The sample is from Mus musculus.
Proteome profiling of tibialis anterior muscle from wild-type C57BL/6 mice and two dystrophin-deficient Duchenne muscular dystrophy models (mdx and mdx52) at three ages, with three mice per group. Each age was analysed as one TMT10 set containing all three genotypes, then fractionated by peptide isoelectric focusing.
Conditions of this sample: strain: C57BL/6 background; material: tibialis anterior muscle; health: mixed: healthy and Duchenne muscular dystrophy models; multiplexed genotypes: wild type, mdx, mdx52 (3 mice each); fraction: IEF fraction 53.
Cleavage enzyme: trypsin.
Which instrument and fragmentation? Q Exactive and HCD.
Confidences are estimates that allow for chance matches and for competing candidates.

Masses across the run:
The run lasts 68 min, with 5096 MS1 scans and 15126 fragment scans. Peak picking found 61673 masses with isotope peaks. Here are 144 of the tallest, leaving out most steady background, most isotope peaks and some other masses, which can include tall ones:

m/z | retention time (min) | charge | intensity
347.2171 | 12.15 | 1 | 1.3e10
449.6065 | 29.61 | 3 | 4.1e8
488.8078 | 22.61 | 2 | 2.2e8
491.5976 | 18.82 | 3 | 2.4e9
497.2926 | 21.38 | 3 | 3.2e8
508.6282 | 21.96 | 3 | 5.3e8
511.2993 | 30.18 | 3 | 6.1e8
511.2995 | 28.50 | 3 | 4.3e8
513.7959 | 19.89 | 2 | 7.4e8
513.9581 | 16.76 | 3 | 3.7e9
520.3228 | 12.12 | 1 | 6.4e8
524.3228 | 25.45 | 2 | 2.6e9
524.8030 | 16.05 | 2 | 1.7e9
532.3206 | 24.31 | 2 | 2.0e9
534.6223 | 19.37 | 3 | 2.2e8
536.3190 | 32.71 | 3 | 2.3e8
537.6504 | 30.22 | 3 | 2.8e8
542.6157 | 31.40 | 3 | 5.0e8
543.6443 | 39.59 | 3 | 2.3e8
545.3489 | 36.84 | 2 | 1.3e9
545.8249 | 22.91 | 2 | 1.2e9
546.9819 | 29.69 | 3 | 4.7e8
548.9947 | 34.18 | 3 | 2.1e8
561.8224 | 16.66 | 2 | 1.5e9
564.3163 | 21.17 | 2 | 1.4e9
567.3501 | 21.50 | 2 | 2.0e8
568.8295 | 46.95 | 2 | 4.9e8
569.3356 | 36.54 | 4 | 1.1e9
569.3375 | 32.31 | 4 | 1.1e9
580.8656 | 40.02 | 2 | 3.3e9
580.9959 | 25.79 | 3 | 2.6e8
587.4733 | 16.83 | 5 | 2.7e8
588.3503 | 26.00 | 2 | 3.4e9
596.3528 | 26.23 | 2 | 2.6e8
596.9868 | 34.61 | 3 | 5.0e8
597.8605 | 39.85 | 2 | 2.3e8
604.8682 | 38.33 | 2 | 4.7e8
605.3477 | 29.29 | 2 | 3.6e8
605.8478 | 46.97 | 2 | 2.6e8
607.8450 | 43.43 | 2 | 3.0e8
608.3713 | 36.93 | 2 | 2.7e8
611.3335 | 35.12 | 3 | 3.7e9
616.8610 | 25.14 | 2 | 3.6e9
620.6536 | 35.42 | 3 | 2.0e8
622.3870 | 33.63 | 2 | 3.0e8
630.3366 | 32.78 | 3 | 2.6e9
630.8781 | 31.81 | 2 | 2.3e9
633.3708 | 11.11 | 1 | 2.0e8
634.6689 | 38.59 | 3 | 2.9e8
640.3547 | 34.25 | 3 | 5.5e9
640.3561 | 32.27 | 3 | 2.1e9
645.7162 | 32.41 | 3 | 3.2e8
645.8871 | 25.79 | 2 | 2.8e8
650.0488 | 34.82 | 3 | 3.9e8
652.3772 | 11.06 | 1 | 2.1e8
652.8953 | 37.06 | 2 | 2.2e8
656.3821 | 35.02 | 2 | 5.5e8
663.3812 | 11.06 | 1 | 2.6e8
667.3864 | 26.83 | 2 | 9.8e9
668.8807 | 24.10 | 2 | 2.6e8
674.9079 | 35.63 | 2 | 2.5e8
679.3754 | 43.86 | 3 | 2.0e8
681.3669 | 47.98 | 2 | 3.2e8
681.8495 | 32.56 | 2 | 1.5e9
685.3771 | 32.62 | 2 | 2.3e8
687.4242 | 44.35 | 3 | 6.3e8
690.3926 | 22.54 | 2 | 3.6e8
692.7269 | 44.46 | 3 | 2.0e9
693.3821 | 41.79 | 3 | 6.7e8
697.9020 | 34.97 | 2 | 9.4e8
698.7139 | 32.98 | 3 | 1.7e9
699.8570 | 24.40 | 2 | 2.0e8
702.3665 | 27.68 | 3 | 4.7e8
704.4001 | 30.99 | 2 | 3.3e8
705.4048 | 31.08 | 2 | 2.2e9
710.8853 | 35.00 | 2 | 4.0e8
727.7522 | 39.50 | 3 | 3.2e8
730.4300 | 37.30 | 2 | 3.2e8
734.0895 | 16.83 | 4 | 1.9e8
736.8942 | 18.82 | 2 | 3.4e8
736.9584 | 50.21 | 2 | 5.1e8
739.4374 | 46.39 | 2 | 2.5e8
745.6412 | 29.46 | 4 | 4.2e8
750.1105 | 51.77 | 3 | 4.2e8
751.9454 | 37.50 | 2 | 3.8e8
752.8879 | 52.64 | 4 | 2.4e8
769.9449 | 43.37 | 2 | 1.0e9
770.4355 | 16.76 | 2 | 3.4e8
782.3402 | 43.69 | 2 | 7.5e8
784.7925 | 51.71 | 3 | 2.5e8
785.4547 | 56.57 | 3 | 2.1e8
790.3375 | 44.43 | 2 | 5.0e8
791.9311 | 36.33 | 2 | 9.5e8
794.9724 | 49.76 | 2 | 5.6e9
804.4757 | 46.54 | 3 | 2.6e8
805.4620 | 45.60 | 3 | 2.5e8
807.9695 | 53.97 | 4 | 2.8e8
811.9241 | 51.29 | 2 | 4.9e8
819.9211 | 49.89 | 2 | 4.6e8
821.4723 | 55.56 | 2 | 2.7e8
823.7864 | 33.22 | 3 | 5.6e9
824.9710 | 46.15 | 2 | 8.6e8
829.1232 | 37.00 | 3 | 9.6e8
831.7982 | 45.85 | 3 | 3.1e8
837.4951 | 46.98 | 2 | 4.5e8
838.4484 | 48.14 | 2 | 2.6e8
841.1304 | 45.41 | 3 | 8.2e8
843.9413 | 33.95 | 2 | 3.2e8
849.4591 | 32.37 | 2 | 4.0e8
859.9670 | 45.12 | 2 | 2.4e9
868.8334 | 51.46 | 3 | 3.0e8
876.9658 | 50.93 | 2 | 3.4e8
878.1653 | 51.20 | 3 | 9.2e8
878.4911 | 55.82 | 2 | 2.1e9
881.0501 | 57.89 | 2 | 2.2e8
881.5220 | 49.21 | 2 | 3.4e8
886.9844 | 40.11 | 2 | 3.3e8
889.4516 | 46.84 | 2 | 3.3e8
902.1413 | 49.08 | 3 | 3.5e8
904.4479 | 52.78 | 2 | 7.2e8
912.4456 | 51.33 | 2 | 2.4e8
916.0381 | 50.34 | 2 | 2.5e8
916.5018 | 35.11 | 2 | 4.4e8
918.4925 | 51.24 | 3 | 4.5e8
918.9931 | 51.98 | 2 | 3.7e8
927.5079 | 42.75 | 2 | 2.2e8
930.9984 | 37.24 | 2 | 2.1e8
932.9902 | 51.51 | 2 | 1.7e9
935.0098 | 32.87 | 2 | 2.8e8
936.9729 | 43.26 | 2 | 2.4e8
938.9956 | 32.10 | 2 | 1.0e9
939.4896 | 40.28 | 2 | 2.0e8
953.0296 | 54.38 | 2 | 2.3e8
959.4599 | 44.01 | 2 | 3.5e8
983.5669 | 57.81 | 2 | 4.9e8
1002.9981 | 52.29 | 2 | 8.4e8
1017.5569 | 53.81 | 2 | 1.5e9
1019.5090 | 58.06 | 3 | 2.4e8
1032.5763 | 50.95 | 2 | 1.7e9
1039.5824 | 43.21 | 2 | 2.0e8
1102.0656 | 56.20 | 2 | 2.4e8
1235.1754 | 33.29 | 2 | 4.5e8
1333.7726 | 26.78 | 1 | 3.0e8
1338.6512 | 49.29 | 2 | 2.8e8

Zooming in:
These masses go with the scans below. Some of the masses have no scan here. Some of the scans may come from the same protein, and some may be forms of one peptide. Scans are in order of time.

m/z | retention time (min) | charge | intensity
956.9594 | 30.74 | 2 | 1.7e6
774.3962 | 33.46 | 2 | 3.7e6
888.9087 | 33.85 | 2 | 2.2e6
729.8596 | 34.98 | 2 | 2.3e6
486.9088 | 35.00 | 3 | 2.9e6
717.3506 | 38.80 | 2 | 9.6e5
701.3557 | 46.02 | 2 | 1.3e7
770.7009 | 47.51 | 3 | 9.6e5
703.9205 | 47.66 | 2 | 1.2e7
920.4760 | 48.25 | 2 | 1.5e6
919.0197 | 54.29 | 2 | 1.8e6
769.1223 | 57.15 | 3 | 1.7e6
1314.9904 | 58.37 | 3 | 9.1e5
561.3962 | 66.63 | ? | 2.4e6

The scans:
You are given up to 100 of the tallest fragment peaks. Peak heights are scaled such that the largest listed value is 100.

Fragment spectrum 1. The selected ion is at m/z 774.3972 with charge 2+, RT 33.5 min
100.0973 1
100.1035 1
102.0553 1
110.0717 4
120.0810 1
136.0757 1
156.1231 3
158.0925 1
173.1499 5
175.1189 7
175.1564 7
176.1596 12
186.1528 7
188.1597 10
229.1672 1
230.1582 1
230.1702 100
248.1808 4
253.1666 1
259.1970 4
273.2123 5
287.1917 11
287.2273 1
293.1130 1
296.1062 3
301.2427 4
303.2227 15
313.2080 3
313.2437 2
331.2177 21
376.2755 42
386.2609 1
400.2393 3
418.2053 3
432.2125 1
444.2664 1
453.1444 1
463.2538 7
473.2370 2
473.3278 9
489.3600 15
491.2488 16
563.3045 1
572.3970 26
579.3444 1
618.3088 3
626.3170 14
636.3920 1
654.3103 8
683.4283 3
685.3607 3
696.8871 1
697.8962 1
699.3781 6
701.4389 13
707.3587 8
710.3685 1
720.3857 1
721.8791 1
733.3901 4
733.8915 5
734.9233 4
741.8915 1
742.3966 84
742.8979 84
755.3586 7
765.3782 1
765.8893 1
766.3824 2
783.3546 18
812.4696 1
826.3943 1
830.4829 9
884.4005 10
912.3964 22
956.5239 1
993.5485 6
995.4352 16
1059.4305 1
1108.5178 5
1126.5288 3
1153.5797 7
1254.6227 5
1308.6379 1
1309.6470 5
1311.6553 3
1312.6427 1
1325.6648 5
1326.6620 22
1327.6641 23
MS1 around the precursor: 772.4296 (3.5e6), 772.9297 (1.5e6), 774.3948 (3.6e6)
Top candidate: (tmt)-TC(cam)YEEM(ox)LK(tmt) (prob. 0.99)
From: RING finger and CHY zinc finger domain-containing protein 1 (Rchy1, Q9CR50)
What each peak is:
Imm-E 102.0553
Imm-Y 136.0757
intact tag 230.1702
a1 303.2227
b1 331.2177
y1 376.2755
internal-C(cam)YE 453.1444
a2 463.2538
b2-H2O 473.2370
y2 489.3600
b2 491.2488
y3-CH4SO 572.3970
a3 626.3170
y3 636.3920
b3 654.3103
y4-CH4SO 701.4389
p-CH4SO++ 742.3966
p-CH4SO++ M+1 742.8979
a4 755.3586
p-NH3++ 765.8893
b4 783.3546
y5-CH4SO 830.4829
a5 884.4005
b5 912.3964
y6-CH4SO 993.5485
b6-CH4SO 995.4352
b6 1059.4305
b7-CH4SO 1108.5178
y7-CH4SO 1153.5797

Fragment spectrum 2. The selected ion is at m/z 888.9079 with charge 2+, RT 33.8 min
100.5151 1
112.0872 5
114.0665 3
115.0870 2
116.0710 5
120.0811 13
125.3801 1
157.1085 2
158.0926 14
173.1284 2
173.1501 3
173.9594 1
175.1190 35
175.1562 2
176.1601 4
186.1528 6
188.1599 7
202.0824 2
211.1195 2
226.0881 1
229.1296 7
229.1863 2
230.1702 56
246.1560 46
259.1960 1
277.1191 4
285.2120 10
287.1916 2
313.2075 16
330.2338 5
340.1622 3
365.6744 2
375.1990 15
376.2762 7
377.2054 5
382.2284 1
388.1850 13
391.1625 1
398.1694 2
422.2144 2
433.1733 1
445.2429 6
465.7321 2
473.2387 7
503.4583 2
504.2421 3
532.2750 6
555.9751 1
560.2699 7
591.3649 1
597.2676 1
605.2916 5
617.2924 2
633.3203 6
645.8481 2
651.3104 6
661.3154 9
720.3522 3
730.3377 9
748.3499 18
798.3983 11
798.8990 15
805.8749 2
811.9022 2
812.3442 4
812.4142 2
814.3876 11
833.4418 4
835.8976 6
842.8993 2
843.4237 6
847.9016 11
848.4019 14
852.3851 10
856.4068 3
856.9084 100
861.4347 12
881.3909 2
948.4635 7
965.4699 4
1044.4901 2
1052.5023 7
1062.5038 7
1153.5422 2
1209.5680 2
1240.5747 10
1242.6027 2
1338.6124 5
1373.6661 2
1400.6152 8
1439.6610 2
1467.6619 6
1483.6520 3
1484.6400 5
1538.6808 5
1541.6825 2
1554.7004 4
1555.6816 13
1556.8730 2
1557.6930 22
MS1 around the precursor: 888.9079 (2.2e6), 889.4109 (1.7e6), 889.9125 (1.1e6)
Top candidate: (tmt)-M(ox)C(cam)STSISNFEEAR (prob. 0.99)
From: Protein GUCD1 (Gucd1, Q8BZI6)
What each peak is:
Imm-R-NH3 112.0872
Imm-F 120.0811
y1-H2O 157.1085
y1-NH3 158.0926
y1 175.1190
y2-NH3 229.1296
intact tag 230.1702
y2 246.1560
y3 375.1990
b1 377.2054
internal-NFE 391.1625
b2-CH4SO 473.2387
y4 504.2421
b3-CH4SO 560.2699
y5 651.3104
b4-CH4SO 661.3154
b5-CH4SO 748.3499
b5 812.3442
y7 852.3851
p-CH4SO++ 856.9084
b6-CH4SO 861.4347
b7-CH4SO 948.4635
y8 965.4699
y9 1052.5023
b8-CH4SO 1062.5038
y10 1153.5422
y11 1240.5747
b10-CH4SO 1338.6124
y12 1400.6152
b11-CH4SO 1467.6619

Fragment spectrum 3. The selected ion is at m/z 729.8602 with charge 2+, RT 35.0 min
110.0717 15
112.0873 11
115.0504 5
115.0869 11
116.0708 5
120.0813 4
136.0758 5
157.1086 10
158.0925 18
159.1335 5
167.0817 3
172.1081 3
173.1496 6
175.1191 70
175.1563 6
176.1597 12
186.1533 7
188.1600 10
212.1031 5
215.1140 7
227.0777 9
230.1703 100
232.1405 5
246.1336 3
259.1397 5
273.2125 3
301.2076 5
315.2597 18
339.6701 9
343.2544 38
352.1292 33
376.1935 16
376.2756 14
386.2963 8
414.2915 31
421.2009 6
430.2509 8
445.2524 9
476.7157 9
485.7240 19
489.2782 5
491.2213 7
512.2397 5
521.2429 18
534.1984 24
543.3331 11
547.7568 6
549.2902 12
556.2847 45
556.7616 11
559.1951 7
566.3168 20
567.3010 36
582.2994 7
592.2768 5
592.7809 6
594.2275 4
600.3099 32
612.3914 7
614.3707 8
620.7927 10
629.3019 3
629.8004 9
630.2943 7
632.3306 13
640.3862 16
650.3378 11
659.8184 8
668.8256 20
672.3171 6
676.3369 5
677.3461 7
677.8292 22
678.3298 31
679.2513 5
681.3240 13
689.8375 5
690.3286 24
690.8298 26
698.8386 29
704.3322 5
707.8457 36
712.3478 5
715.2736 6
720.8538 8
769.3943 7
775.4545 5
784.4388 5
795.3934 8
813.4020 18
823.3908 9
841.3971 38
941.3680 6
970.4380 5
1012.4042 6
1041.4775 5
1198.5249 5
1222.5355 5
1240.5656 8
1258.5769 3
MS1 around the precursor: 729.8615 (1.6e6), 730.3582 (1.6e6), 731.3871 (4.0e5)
Top candidate: (tmt)-LAPEYEAAATR and a calcium ion in place of two protons (+37.947 Da), position not fixed by the fragments (prob. 0.90)
From: Protein disulfide-isomerase A3 (Pdia3, P27773)
What each peak is:
Imm-R-NH3 112.0873
Imm-Y 136.0758
y1-H2O 157.1086
y1-NH3 158.0925
y1 175.1191
intact tag 230.1703
y2-NH3 259.1397
a1 315.2597
b1 343.2544
a2 386.2963
b2 414.2915
y5 489.2782
y6-H2O 600.3099
a4 650.3378
b4 678.3298
p-H2O++ 720.8538
a5 813.4020
b5-H2O 823.3908
b5 841.3971
b6 970.4380
b7 1041.4775

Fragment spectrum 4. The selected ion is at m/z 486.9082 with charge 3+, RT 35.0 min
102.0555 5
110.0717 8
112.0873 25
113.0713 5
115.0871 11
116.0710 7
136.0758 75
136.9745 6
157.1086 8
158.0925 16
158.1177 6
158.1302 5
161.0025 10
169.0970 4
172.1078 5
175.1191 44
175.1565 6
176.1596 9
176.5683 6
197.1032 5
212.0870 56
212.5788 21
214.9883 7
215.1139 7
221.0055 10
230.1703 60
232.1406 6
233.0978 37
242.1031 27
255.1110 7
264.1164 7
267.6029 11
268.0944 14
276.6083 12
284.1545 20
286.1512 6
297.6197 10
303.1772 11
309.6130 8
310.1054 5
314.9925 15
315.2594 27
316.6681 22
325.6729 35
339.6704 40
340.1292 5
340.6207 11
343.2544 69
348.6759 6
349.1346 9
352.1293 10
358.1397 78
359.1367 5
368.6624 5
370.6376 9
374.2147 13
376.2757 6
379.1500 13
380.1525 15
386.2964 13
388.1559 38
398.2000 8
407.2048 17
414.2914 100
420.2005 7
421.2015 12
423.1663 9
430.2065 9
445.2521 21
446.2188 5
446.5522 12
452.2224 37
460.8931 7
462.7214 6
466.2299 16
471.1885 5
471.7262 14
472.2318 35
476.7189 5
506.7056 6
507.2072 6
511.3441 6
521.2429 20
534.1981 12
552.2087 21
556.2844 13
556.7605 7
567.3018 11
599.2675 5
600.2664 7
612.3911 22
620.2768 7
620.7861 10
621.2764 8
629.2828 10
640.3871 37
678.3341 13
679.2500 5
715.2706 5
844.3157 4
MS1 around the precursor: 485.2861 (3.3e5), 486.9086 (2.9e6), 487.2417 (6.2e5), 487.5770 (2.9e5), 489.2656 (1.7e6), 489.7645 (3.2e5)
Same neutral mass as scan 3, at another charge and at about the same time. The peaks in common include that scan's b1, b2, b4 and y1.
Top candidate: (tmt)-LAPEYEAAATR with a calcium ion in place of two protons (+37.947 Da) (unlocalised) (prob. 0.90)
From: Protein disulfide-isomerase A3 (Pdia3, P27773)
What each peak is:
Imm-E 102.0555
Imm-R-NH3 112.0873
Imm-Y 136.0758
y1-H2O 157.1086
y1-NH3 158.0925
y1 175.1191
intact tag 230.1703
a1 315.2594
b1 343.2544
a2 386.2964
b2 414.2914
b3 511.3441
b4 678.3341

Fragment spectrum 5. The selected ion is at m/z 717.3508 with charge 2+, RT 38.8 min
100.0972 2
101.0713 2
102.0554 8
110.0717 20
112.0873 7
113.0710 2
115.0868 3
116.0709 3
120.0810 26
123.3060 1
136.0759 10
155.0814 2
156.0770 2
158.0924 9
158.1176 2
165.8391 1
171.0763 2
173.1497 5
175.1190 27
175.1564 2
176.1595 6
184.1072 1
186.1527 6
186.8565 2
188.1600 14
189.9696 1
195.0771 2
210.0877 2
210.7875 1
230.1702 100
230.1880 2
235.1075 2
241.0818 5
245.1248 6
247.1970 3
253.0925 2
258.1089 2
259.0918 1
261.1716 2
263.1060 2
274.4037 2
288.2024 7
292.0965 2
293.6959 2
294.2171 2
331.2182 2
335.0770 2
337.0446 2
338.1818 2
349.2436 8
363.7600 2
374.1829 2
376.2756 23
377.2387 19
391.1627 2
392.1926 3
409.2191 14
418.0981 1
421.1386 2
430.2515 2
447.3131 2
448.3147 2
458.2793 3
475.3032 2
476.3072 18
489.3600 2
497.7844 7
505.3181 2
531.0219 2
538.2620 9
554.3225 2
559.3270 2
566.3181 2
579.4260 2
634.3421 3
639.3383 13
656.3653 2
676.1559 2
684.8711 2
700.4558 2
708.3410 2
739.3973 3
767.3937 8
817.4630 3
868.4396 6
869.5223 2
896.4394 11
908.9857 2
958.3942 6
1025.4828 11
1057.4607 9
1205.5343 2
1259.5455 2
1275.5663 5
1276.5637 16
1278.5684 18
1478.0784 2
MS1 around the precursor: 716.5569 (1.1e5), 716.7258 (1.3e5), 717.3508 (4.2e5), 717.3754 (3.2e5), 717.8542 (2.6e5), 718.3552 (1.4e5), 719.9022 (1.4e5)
Top candidate: (tmt)-FVM(diox)QEEFSR (prob. 0.90)
From: Protein disulfide-isomerase A3 (Pdia3, P27773)
What each peak is:
Imm-Q 101.0713
Imm-E 102.0554
Imm-R-NH3 112.0873
Imm-F 120.0810
y1-NH3 158.0924
y1 175.1190
intact tag 230.1702
y2-NH3 245.1248
a1 349.2436
b1 377.2387
internal-VM(diox)Q 391.1627
y3-NH3 392.1926
y3 409.2191
internal-M(diox)QE 421.1386
a2 448.3147
b2 476.3072
y4 538.2620
b3 639.3383
p-H2O++ 708.3410
a4 739.3973
b4 767.3937
a5 868.4396
b5 896.4394
y7 958.3942
b6 1025.4828
y8 1057.4607

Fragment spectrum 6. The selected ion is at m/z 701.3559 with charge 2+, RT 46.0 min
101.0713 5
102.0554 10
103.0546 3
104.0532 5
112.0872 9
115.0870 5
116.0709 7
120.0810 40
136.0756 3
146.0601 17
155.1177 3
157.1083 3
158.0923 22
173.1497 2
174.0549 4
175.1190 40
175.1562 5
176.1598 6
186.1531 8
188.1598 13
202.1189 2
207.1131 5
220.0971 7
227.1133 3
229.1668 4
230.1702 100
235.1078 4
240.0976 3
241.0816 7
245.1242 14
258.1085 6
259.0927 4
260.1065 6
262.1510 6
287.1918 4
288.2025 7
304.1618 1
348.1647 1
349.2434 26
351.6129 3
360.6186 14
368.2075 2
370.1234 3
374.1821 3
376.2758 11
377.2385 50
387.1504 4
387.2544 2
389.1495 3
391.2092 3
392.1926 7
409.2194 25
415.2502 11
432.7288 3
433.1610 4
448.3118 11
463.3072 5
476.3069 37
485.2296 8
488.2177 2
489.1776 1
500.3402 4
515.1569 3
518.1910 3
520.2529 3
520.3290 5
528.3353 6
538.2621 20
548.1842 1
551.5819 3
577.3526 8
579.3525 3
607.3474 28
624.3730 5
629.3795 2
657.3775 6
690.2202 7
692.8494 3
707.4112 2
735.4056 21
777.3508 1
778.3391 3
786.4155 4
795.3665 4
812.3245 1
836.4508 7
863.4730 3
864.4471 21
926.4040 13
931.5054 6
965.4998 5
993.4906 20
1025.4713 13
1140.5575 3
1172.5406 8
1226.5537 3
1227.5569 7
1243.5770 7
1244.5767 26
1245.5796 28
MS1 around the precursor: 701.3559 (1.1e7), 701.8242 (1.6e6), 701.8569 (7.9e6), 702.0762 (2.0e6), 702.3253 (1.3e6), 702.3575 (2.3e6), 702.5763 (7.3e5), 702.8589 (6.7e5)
Against scan 5, this peptide measures about 31.99 Da lighter. Recurring here: that scan's b1, b2, y1, y3 and y4. Shifted by that mass: that scan's b3 to 607.3474, b4 to 735.4056, b5 to 864.4471, b6 to 993.4906, y7 to 926.4040.
Top candidate: (tmt)-FVMQEEFSR (prob. 0.99)
From: Protein disulfide-isomerase A3 (Pdia3, P27773)
What each peak is:
Imm-Q 101.0713
Imm-E 102.0554
Imm-M 104.0532
Imm-R-NH3 112.0872
Imm-F 120.0810
y1-H2O 157.1083
y1-NH3 158.0923
y1 175.1190
internal-FS-CO 207.1131
intact tag 230.1702
internal-FS 235.1078
internal-QE-H2O 240.0976
internal-EE-H2O 241.0816
y2-NH3 245.1242
internal-QE 258.1085
internal-EE 259.0927
internal-MQ 260.1065
y2 262.1510
a1 349.2434
b1 377.2385
internal-QEE 387.1504
internal-MQE 389.1495
y3-H2O 391.2092
y3-NH3 392.1926
y3 409.2194
a2 448.3118
b2 476.3069
internal-VMQE 488.2177
internal-MQEE 518.1910
y4-H2O 520.2529
y4 538.2621
a3 579.3525
b3 607.3474
a4 707.4112
b4 735.4056
y6-H2O 777.3508
y6-NH3 778.3391
y6 795.3665
a5 836.4508
b5 864.4471
y7 926.4040
a6 965.4998
b6 993.4906
y8 1025.4713
b7 1140.5575

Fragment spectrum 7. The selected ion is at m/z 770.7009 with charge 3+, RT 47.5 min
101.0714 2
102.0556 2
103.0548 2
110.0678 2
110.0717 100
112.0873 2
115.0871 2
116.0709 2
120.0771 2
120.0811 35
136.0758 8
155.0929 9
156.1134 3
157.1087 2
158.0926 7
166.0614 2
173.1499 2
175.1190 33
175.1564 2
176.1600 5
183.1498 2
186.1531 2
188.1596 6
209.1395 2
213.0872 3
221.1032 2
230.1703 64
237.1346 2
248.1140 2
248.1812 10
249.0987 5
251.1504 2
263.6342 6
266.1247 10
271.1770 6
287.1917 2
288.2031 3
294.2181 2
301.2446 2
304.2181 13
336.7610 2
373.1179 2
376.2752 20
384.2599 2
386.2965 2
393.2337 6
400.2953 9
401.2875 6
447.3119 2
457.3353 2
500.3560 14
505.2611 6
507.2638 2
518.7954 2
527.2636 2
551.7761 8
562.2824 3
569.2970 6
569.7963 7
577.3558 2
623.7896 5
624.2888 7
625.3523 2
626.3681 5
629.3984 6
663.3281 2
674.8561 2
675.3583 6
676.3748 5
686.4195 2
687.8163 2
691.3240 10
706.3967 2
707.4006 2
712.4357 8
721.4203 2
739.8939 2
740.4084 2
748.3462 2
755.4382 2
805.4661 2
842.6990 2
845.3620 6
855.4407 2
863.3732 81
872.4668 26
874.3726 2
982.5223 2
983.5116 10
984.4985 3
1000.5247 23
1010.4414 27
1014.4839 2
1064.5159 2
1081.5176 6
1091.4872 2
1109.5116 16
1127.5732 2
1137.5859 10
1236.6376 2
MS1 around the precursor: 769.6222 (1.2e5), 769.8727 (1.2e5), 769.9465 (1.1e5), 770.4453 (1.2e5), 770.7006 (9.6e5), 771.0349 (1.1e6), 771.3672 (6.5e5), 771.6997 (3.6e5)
Top candidate: (tmt)-GW(diox)GEGDFVHQC(cam)M(ox)EVLLR (prob. 0.90)
From: EPM2A-interacting protein 1 (Epm2aip1, Q8VEH5)
What each peak is:
Imm-Q 101.0714
Imm-E 102.0556
Imm-H 110.0717
Imm-R-NH3 112.0873
Imm-F 120.0811
y1-H2O 157.1087
y1-NH3 158.0926
y1 175.1190
internal-VH-CO 209.1395
intact tag 230.1703
internal-VH 237.1346
internal-HQ 266.1247
y2-NH3 271.1770
b1 287.1917
y2 288.2031
y3-NH3 384.2599
y3 401.2875
y4 500.3560
b2 505.2611
b3 562.2824
b9++ 623.7896
b9++ M+1 624.2888
y5 629.3984
a4 663.3281
b10++ 687.8163
b4 691.3240
y6-CH4SO 712.4357
b5 748.3462
b6-H2O 845.3620
b6 863.3732
y7-CH4SO 872.4668
y8-CH4SO 1000.5247
b7 1010.4414
y8 1064.5159
a8 1081.5176
b8 1109.5116
y9-CH4SO 1137.5859

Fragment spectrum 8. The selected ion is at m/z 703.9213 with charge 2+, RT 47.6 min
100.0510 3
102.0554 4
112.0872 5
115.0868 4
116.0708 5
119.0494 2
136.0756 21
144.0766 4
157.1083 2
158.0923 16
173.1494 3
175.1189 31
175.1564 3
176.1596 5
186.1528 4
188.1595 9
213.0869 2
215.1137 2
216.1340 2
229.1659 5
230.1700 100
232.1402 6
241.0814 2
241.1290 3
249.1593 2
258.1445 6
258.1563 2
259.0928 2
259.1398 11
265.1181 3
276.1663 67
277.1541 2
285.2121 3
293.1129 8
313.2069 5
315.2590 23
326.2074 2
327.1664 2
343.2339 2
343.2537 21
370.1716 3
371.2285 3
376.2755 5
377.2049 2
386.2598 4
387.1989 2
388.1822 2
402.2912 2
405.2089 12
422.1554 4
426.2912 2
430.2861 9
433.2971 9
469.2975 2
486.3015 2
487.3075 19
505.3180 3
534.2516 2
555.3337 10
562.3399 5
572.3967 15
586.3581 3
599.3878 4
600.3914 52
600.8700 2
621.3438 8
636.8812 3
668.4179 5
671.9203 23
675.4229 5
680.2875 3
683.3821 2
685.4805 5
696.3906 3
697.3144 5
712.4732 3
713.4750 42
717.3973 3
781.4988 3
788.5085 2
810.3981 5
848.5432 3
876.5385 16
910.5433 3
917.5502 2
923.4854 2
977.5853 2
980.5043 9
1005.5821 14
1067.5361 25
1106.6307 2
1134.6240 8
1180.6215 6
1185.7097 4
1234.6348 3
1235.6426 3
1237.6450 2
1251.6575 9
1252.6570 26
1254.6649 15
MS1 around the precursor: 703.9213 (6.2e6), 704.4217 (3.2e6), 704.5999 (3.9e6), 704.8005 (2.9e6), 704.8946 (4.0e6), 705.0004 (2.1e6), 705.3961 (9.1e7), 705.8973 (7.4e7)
Top candidate: (tmt)-M(ox)LEILEGK(tmt) (prob. 0.90)
From: Eukaryotic translation initiation factor 4 gamma 2 (Eif4g2, Q62448)
What each peak is:
Imm-E 102.0554
intact tag 230.1700
y1 376.2755
b1 377.2049
b2-CH4SO 426.2912
y2 433.2971
b3-CH4SO 555.3337
y3 562.3399
b4-CH4SO 668.4179
p-CH4SO++ 671.9203
y4 675.4229
b5-CH4SO 781.4988
y5 788.5085
b6-CH4SO 910.5433
y6 917.5502

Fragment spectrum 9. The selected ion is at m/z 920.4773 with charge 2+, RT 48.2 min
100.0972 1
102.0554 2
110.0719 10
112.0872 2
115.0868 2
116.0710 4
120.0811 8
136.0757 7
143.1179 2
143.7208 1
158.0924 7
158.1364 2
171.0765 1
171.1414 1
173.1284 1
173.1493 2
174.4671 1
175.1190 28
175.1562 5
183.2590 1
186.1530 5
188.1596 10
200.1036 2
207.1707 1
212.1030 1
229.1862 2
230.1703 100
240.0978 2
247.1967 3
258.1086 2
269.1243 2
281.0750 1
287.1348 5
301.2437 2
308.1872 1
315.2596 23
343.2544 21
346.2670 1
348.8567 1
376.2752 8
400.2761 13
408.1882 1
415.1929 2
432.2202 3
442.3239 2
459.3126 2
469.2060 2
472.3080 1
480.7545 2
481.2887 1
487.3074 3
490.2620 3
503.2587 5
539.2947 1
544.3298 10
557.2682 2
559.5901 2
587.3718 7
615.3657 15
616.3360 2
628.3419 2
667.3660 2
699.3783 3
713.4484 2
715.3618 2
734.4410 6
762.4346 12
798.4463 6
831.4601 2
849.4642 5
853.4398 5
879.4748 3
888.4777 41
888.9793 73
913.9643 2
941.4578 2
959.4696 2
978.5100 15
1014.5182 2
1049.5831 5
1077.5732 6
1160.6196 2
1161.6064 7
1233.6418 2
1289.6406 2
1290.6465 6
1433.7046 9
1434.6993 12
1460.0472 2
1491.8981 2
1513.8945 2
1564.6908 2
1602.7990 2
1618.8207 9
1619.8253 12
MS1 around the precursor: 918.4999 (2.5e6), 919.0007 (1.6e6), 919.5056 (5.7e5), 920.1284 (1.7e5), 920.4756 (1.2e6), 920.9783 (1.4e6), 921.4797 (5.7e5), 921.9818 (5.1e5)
Top candidate: (tmt)-LGSGAFSEVM(ox)LAQER (prob. 0.99)
From: Calcium/calmodulin-dependent protein kinase type 1B (Pnck, Q9QYK9)
What each peak is:
Imm-E 102.0554
Imm-R-NH3 112.0872
Imm-F 120.0811
y1-NH3 158.0924
y1 175.1190
intact tag 230.1703
y2-NH3 287.1348
a1 315.2596
b1 343.2544
b2 400.2761
y3-NH3 415.1929
y3 432.2202
a3 459.3126
b3 487.3074
y4 503.2587
b4 544.3298
a5 587.3718
b5 615.3657
y5 616.3360
y6-CH4SO 699.3783
a6 734.4410
b6 762.4346
y7-CH4SO 798.4463
b7-H2O 831.4601
b7 849.4642
p-CH4SO++ 888.4777
p-CH4SO++ M+1 888.9793
b8 978.5100
y9-CH4SO 1014.5182
a9 1049.5831
b9 1077.5732
b10-CH4SO 1160.6196
y12-CH4SO 1289.6406
y14-CH4SO 1433.7046
y14-CH4SO M+1 1434.6993

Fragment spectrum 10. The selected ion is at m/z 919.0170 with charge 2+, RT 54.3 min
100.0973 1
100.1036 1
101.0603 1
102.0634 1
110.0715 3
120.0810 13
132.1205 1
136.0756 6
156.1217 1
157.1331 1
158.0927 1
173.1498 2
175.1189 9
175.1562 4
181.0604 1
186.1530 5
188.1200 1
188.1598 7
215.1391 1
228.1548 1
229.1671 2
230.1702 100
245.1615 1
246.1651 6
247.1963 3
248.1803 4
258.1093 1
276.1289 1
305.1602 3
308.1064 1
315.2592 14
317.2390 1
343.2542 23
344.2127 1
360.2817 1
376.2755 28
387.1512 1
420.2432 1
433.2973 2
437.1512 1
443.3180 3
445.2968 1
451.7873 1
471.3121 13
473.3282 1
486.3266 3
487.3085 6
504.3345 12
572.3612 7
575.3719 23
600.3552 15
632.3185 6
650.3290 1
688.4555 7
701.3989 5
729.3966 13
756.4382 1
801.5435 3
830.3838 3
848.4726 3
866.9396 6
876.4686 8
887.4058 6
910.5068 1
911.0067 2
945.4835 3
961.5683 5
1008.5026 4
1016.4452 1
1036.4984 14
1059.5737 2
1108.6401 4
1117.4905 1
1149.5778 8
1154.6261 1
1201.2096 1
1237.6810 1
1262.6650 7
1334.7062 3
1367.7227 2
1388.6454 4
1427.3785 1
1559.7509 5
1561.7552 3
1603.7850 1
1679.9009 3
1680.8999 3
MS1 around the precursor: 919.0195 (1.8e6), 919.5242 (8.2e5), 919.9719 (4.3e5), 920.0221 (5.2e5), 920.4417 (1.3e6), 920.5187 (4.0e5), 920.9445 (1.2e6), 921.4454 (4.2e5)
Top candidate: (tmt)-LQEEFC(cam)LIAQK(tmt) (prob. 0.99)
From: Oxysterol-binding protein-related protein 6 (Osbpl6, Q8BXR9)
What each peak is:
Imm-F 120.0810
intact tag 230.1702
internal-QE 258.1093
internal-FC(cam) 308.1064
a1 315.2592
b1 343.2542
y1 376.2755
internal-QEE 387.1512
internal-EFC(cam) 437.1512
a2 443.3180
b2 471.3121
y2-H2O 486.3266
y2-NH3 487.3085
y2 504.3345
a3 572.3612
y3 575.3719
b3 600.3552
y4 688.4555
a4 701.3989
b4 729.3966
y5 801.5435
a5 848.4726
b5 876.4686
p-NH3++ 910.5068
p-NH3++ M+1 911.0067
y6 961.5683
a6 1008.5026
b6 1036.4984
y7 1108.6401
b7 1149.5778
y8 1237.6810
b8 1262.6650

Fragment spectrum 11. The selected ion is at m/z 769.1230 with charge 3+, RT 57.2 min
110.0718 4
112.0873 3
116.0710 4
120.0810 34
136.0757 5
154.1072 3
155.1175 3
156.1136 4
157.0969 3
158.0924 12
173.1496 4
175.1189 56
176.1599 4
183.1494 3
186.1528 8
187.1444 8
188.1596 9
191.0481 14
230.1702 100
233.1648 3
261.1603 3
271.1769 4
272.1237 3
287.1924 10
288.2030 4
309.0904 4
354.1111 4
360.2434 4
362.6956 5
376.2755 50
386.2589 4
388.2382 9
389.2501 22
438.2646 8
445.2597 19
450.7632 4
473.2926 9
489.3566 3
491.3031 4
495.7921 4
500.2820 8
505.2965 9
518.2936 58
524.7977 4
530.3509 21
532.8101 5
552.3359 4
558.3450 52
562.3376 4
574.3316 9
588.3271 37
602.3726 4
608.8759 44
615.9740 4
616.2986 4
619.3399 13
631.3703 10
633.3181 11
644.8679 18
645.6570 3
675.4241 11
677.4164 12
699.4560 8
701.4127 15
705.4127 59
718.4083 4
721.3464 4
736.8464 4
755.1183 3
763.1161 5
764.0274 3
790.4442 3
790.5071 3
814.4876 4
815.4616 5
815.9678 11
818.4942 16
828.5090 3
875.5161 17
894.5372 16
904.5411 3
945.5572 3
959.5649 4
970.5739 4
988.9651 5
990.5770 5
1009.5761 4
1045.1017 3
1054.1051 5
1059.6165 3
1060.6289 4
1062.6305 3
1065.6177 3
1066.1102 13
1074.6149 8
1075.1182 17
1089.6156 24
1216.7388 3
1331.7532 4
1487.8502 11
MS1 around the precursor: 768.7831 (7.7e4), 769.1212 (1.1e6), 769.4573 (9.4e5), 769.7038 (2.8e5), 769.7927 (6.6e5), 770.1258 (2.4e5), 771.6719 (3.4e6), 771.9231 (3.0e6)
Top candidate: (tmt)-GTGLFIGVDLIK(tmt)DETLR (prob. 0.99)
From: 5-phosphohydroxy-L-lysine phospho-lyase (Phykpl, Q8R1K4)
What each peak is:
Imm-R-NH3 112.0873
Imm-F 120.0810
internal-GV 157.0969
y1-NH3 158.0924
y1 175.1189
intact tag 230.1702
internal-LF-CO 233.1648
internal-LF 261.1603
y2-NH3 271.1769
internal-GVD 272.1237
b1 287.1924
y2 288.2030
a2 360.2434
b2 388.2382
y3 389.2501
b3 445.2597
internal-K(tmt)D 473.2926
y6++ 495.7921
y4-H2O 500.2820
y4 518.2936
a4 530.3509
y7++ 552.3359
b4 558.3450
y8++ 608.8759
y5-NH3 616.2986
y5 633.3181
a5 677.4164
internal-DLIK(tmt) 699.4560
b5 705.4127
p-H2O+++ 763.1161
b6 818.4942
b12-NH3++ 828.5090
b7 875.5161
b13++ 894.5372
y15++ 959.5649
y6 990.5770
b15++ 1009.5761
b16++ 1066.1102
b9 1089.6156
y8 1216.7388
y11 1487.8502

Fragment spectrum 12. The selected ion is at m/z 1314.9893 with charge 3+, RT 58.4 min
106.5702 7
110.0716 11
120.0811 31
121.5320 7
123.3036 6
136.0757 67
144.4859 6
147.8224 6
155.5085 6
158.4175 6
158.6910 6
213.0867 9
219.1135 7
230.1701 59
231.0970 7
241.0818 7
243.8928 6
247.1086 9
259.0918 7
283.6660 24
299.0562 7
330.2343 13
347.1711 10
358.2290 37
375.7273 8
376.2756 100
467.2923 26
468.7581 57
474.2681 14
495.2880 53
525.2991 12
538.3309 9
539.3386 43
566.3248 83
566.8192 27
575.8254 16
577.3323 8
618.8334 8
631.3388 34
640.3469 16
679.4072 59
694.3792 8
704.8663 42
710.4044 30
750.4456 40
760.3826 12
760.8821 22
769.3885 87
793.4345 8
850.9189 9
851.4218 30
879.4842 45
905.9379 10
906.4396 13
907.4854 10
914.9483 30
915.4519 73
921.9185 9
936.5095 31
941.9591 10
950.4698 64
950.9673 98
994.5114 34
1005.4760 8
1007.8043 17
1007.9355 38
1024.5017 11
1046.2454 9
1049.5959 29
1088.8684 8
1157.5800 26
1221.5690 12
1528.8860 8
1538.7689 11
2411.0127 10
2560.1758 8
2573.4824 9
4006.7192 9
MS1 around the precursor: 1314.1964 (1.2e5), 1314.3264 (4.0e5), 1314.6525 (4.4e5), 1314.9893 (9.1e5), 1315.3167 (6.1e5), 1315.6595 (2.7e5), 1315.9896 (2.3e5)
Top candidate: (tmt)-QHALAEGLTEEEYQAFLVYAAGVYSNM(ox)GNYK(tmt) via the M+2 peak (prob. 0.99)
From: Dipeptidyl peptidase 3 (Dpp3, Q99KK7)
What each peak is:
Imm-H 110.0716
Imm-F 120.0811
Imm-Y 136.0757
internal-TE-H2O 213.0867
internal-AF 219.1135
intact tag 230.1701
internal-TE 231.0970
internal-EE-H2O 241.0818
internal-EE 259.0918
b3++ 283.6660
a1 330.2343
internal-QAF 347.1711
b1 358.2290
b5++ 375.7273
y1 376.2756
a2 467.2923
b7++ 468.7581
b2 495.2880
b8++ 525.2991
a3 538.3309
y2 539.3386
b3 566.3248
b9-H2O++ 566.8192
b9++ 575.8254
b10-H2O++ 631.3388
b10++ 640.3469
b4 679.4072
b11++ 704.8663
y4 710.4044
b5 750.4456
b12-NH3++ 760.8821
b12++ 769.3885
b13++ 850.9189
b13++ M+1 851.4218
b6 879.4842
b14-H2O++ 905.9379
b14-NH3++ 906.4396
y6-CH4SO 907.4854
b14++ 914.9483
b14++ M+1 915.4519
b7 936.5095
b15-NH3++ 941.9591
b15++ 950.4698
b15++ M+1 950.9673
y7-CH4SO 994.5114
b8 1049.5959
y8-CH4SO 1157.5800
y8 1221.5690

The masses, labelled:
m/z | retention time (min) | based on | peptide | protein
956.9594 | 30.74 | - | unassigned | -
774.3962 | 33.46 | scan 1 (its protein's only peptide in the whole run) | (tmt)-TC(cam)YEEM(ox)LK(tmt) | Rchy1 (rests on one peptide)
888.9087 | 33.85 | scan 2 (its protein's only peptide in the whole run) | (tmt)-M(ox)C(cam)STSISNFEEAR | Gucd1 (rests on one peptide)
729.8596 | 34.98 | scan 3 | (tmt)-LAPEYEAAATR, carrying a calcium ion in place of two protons (+37.947 Da) at an undetermined site | Pdia3
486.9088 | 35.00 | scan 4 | (tmt)-LAPEYEAAATR with a calcium ion in place of two protons (+37.947 Da) (unlocalised) | Pdia3
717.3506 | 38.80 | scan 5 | (tmt)-FVM(diox)QEEFSR | Pdia3
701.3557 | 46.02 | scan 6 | (tmt)-FVMQEEFSR | Pdia3
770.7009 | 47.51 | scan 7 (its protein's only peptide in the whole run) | (tmt)-GW(diox)GEGDFVHQC(cam)M(ox)EVLLR | Epm2aip1 (rests on one peptide)
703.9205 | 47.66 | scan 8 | (tmt)-M(ox)LEILEGK(tmt) | Eif4g2
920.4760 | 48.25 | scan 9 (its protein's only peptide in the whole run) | (tmt)-LGSGAFSEVM(ox)LAQER | Pnck (rests on one peptide)
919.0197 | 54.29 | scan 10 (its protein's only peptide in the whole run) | (tmt)-LQEEFC(cam)LIAQK(tmt) | Osbpl6 (rests on one peptide)
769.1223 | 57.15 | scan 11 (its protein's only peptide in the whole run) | (tmt)-GTGLFIGVDLIK(tmt)DETLR | Phykpl (rests on one peptide)
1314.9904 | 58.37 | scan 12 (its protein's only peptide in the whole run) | (tmt)-QHALAEGLTEEEYQAFLVYAAGVYSNM(ox)GNYK(tmt) via the M+2 peak | Dpp3 (rests on one peptide)
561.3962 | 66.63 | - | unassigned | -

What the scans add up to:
- Scans 3, 4, 5 and 6: 2 peptides of Protein disulfide-isomerase A3 (Pdia3, P27773). These scans cover residues 63-73 and 336-344 of its 505 residues.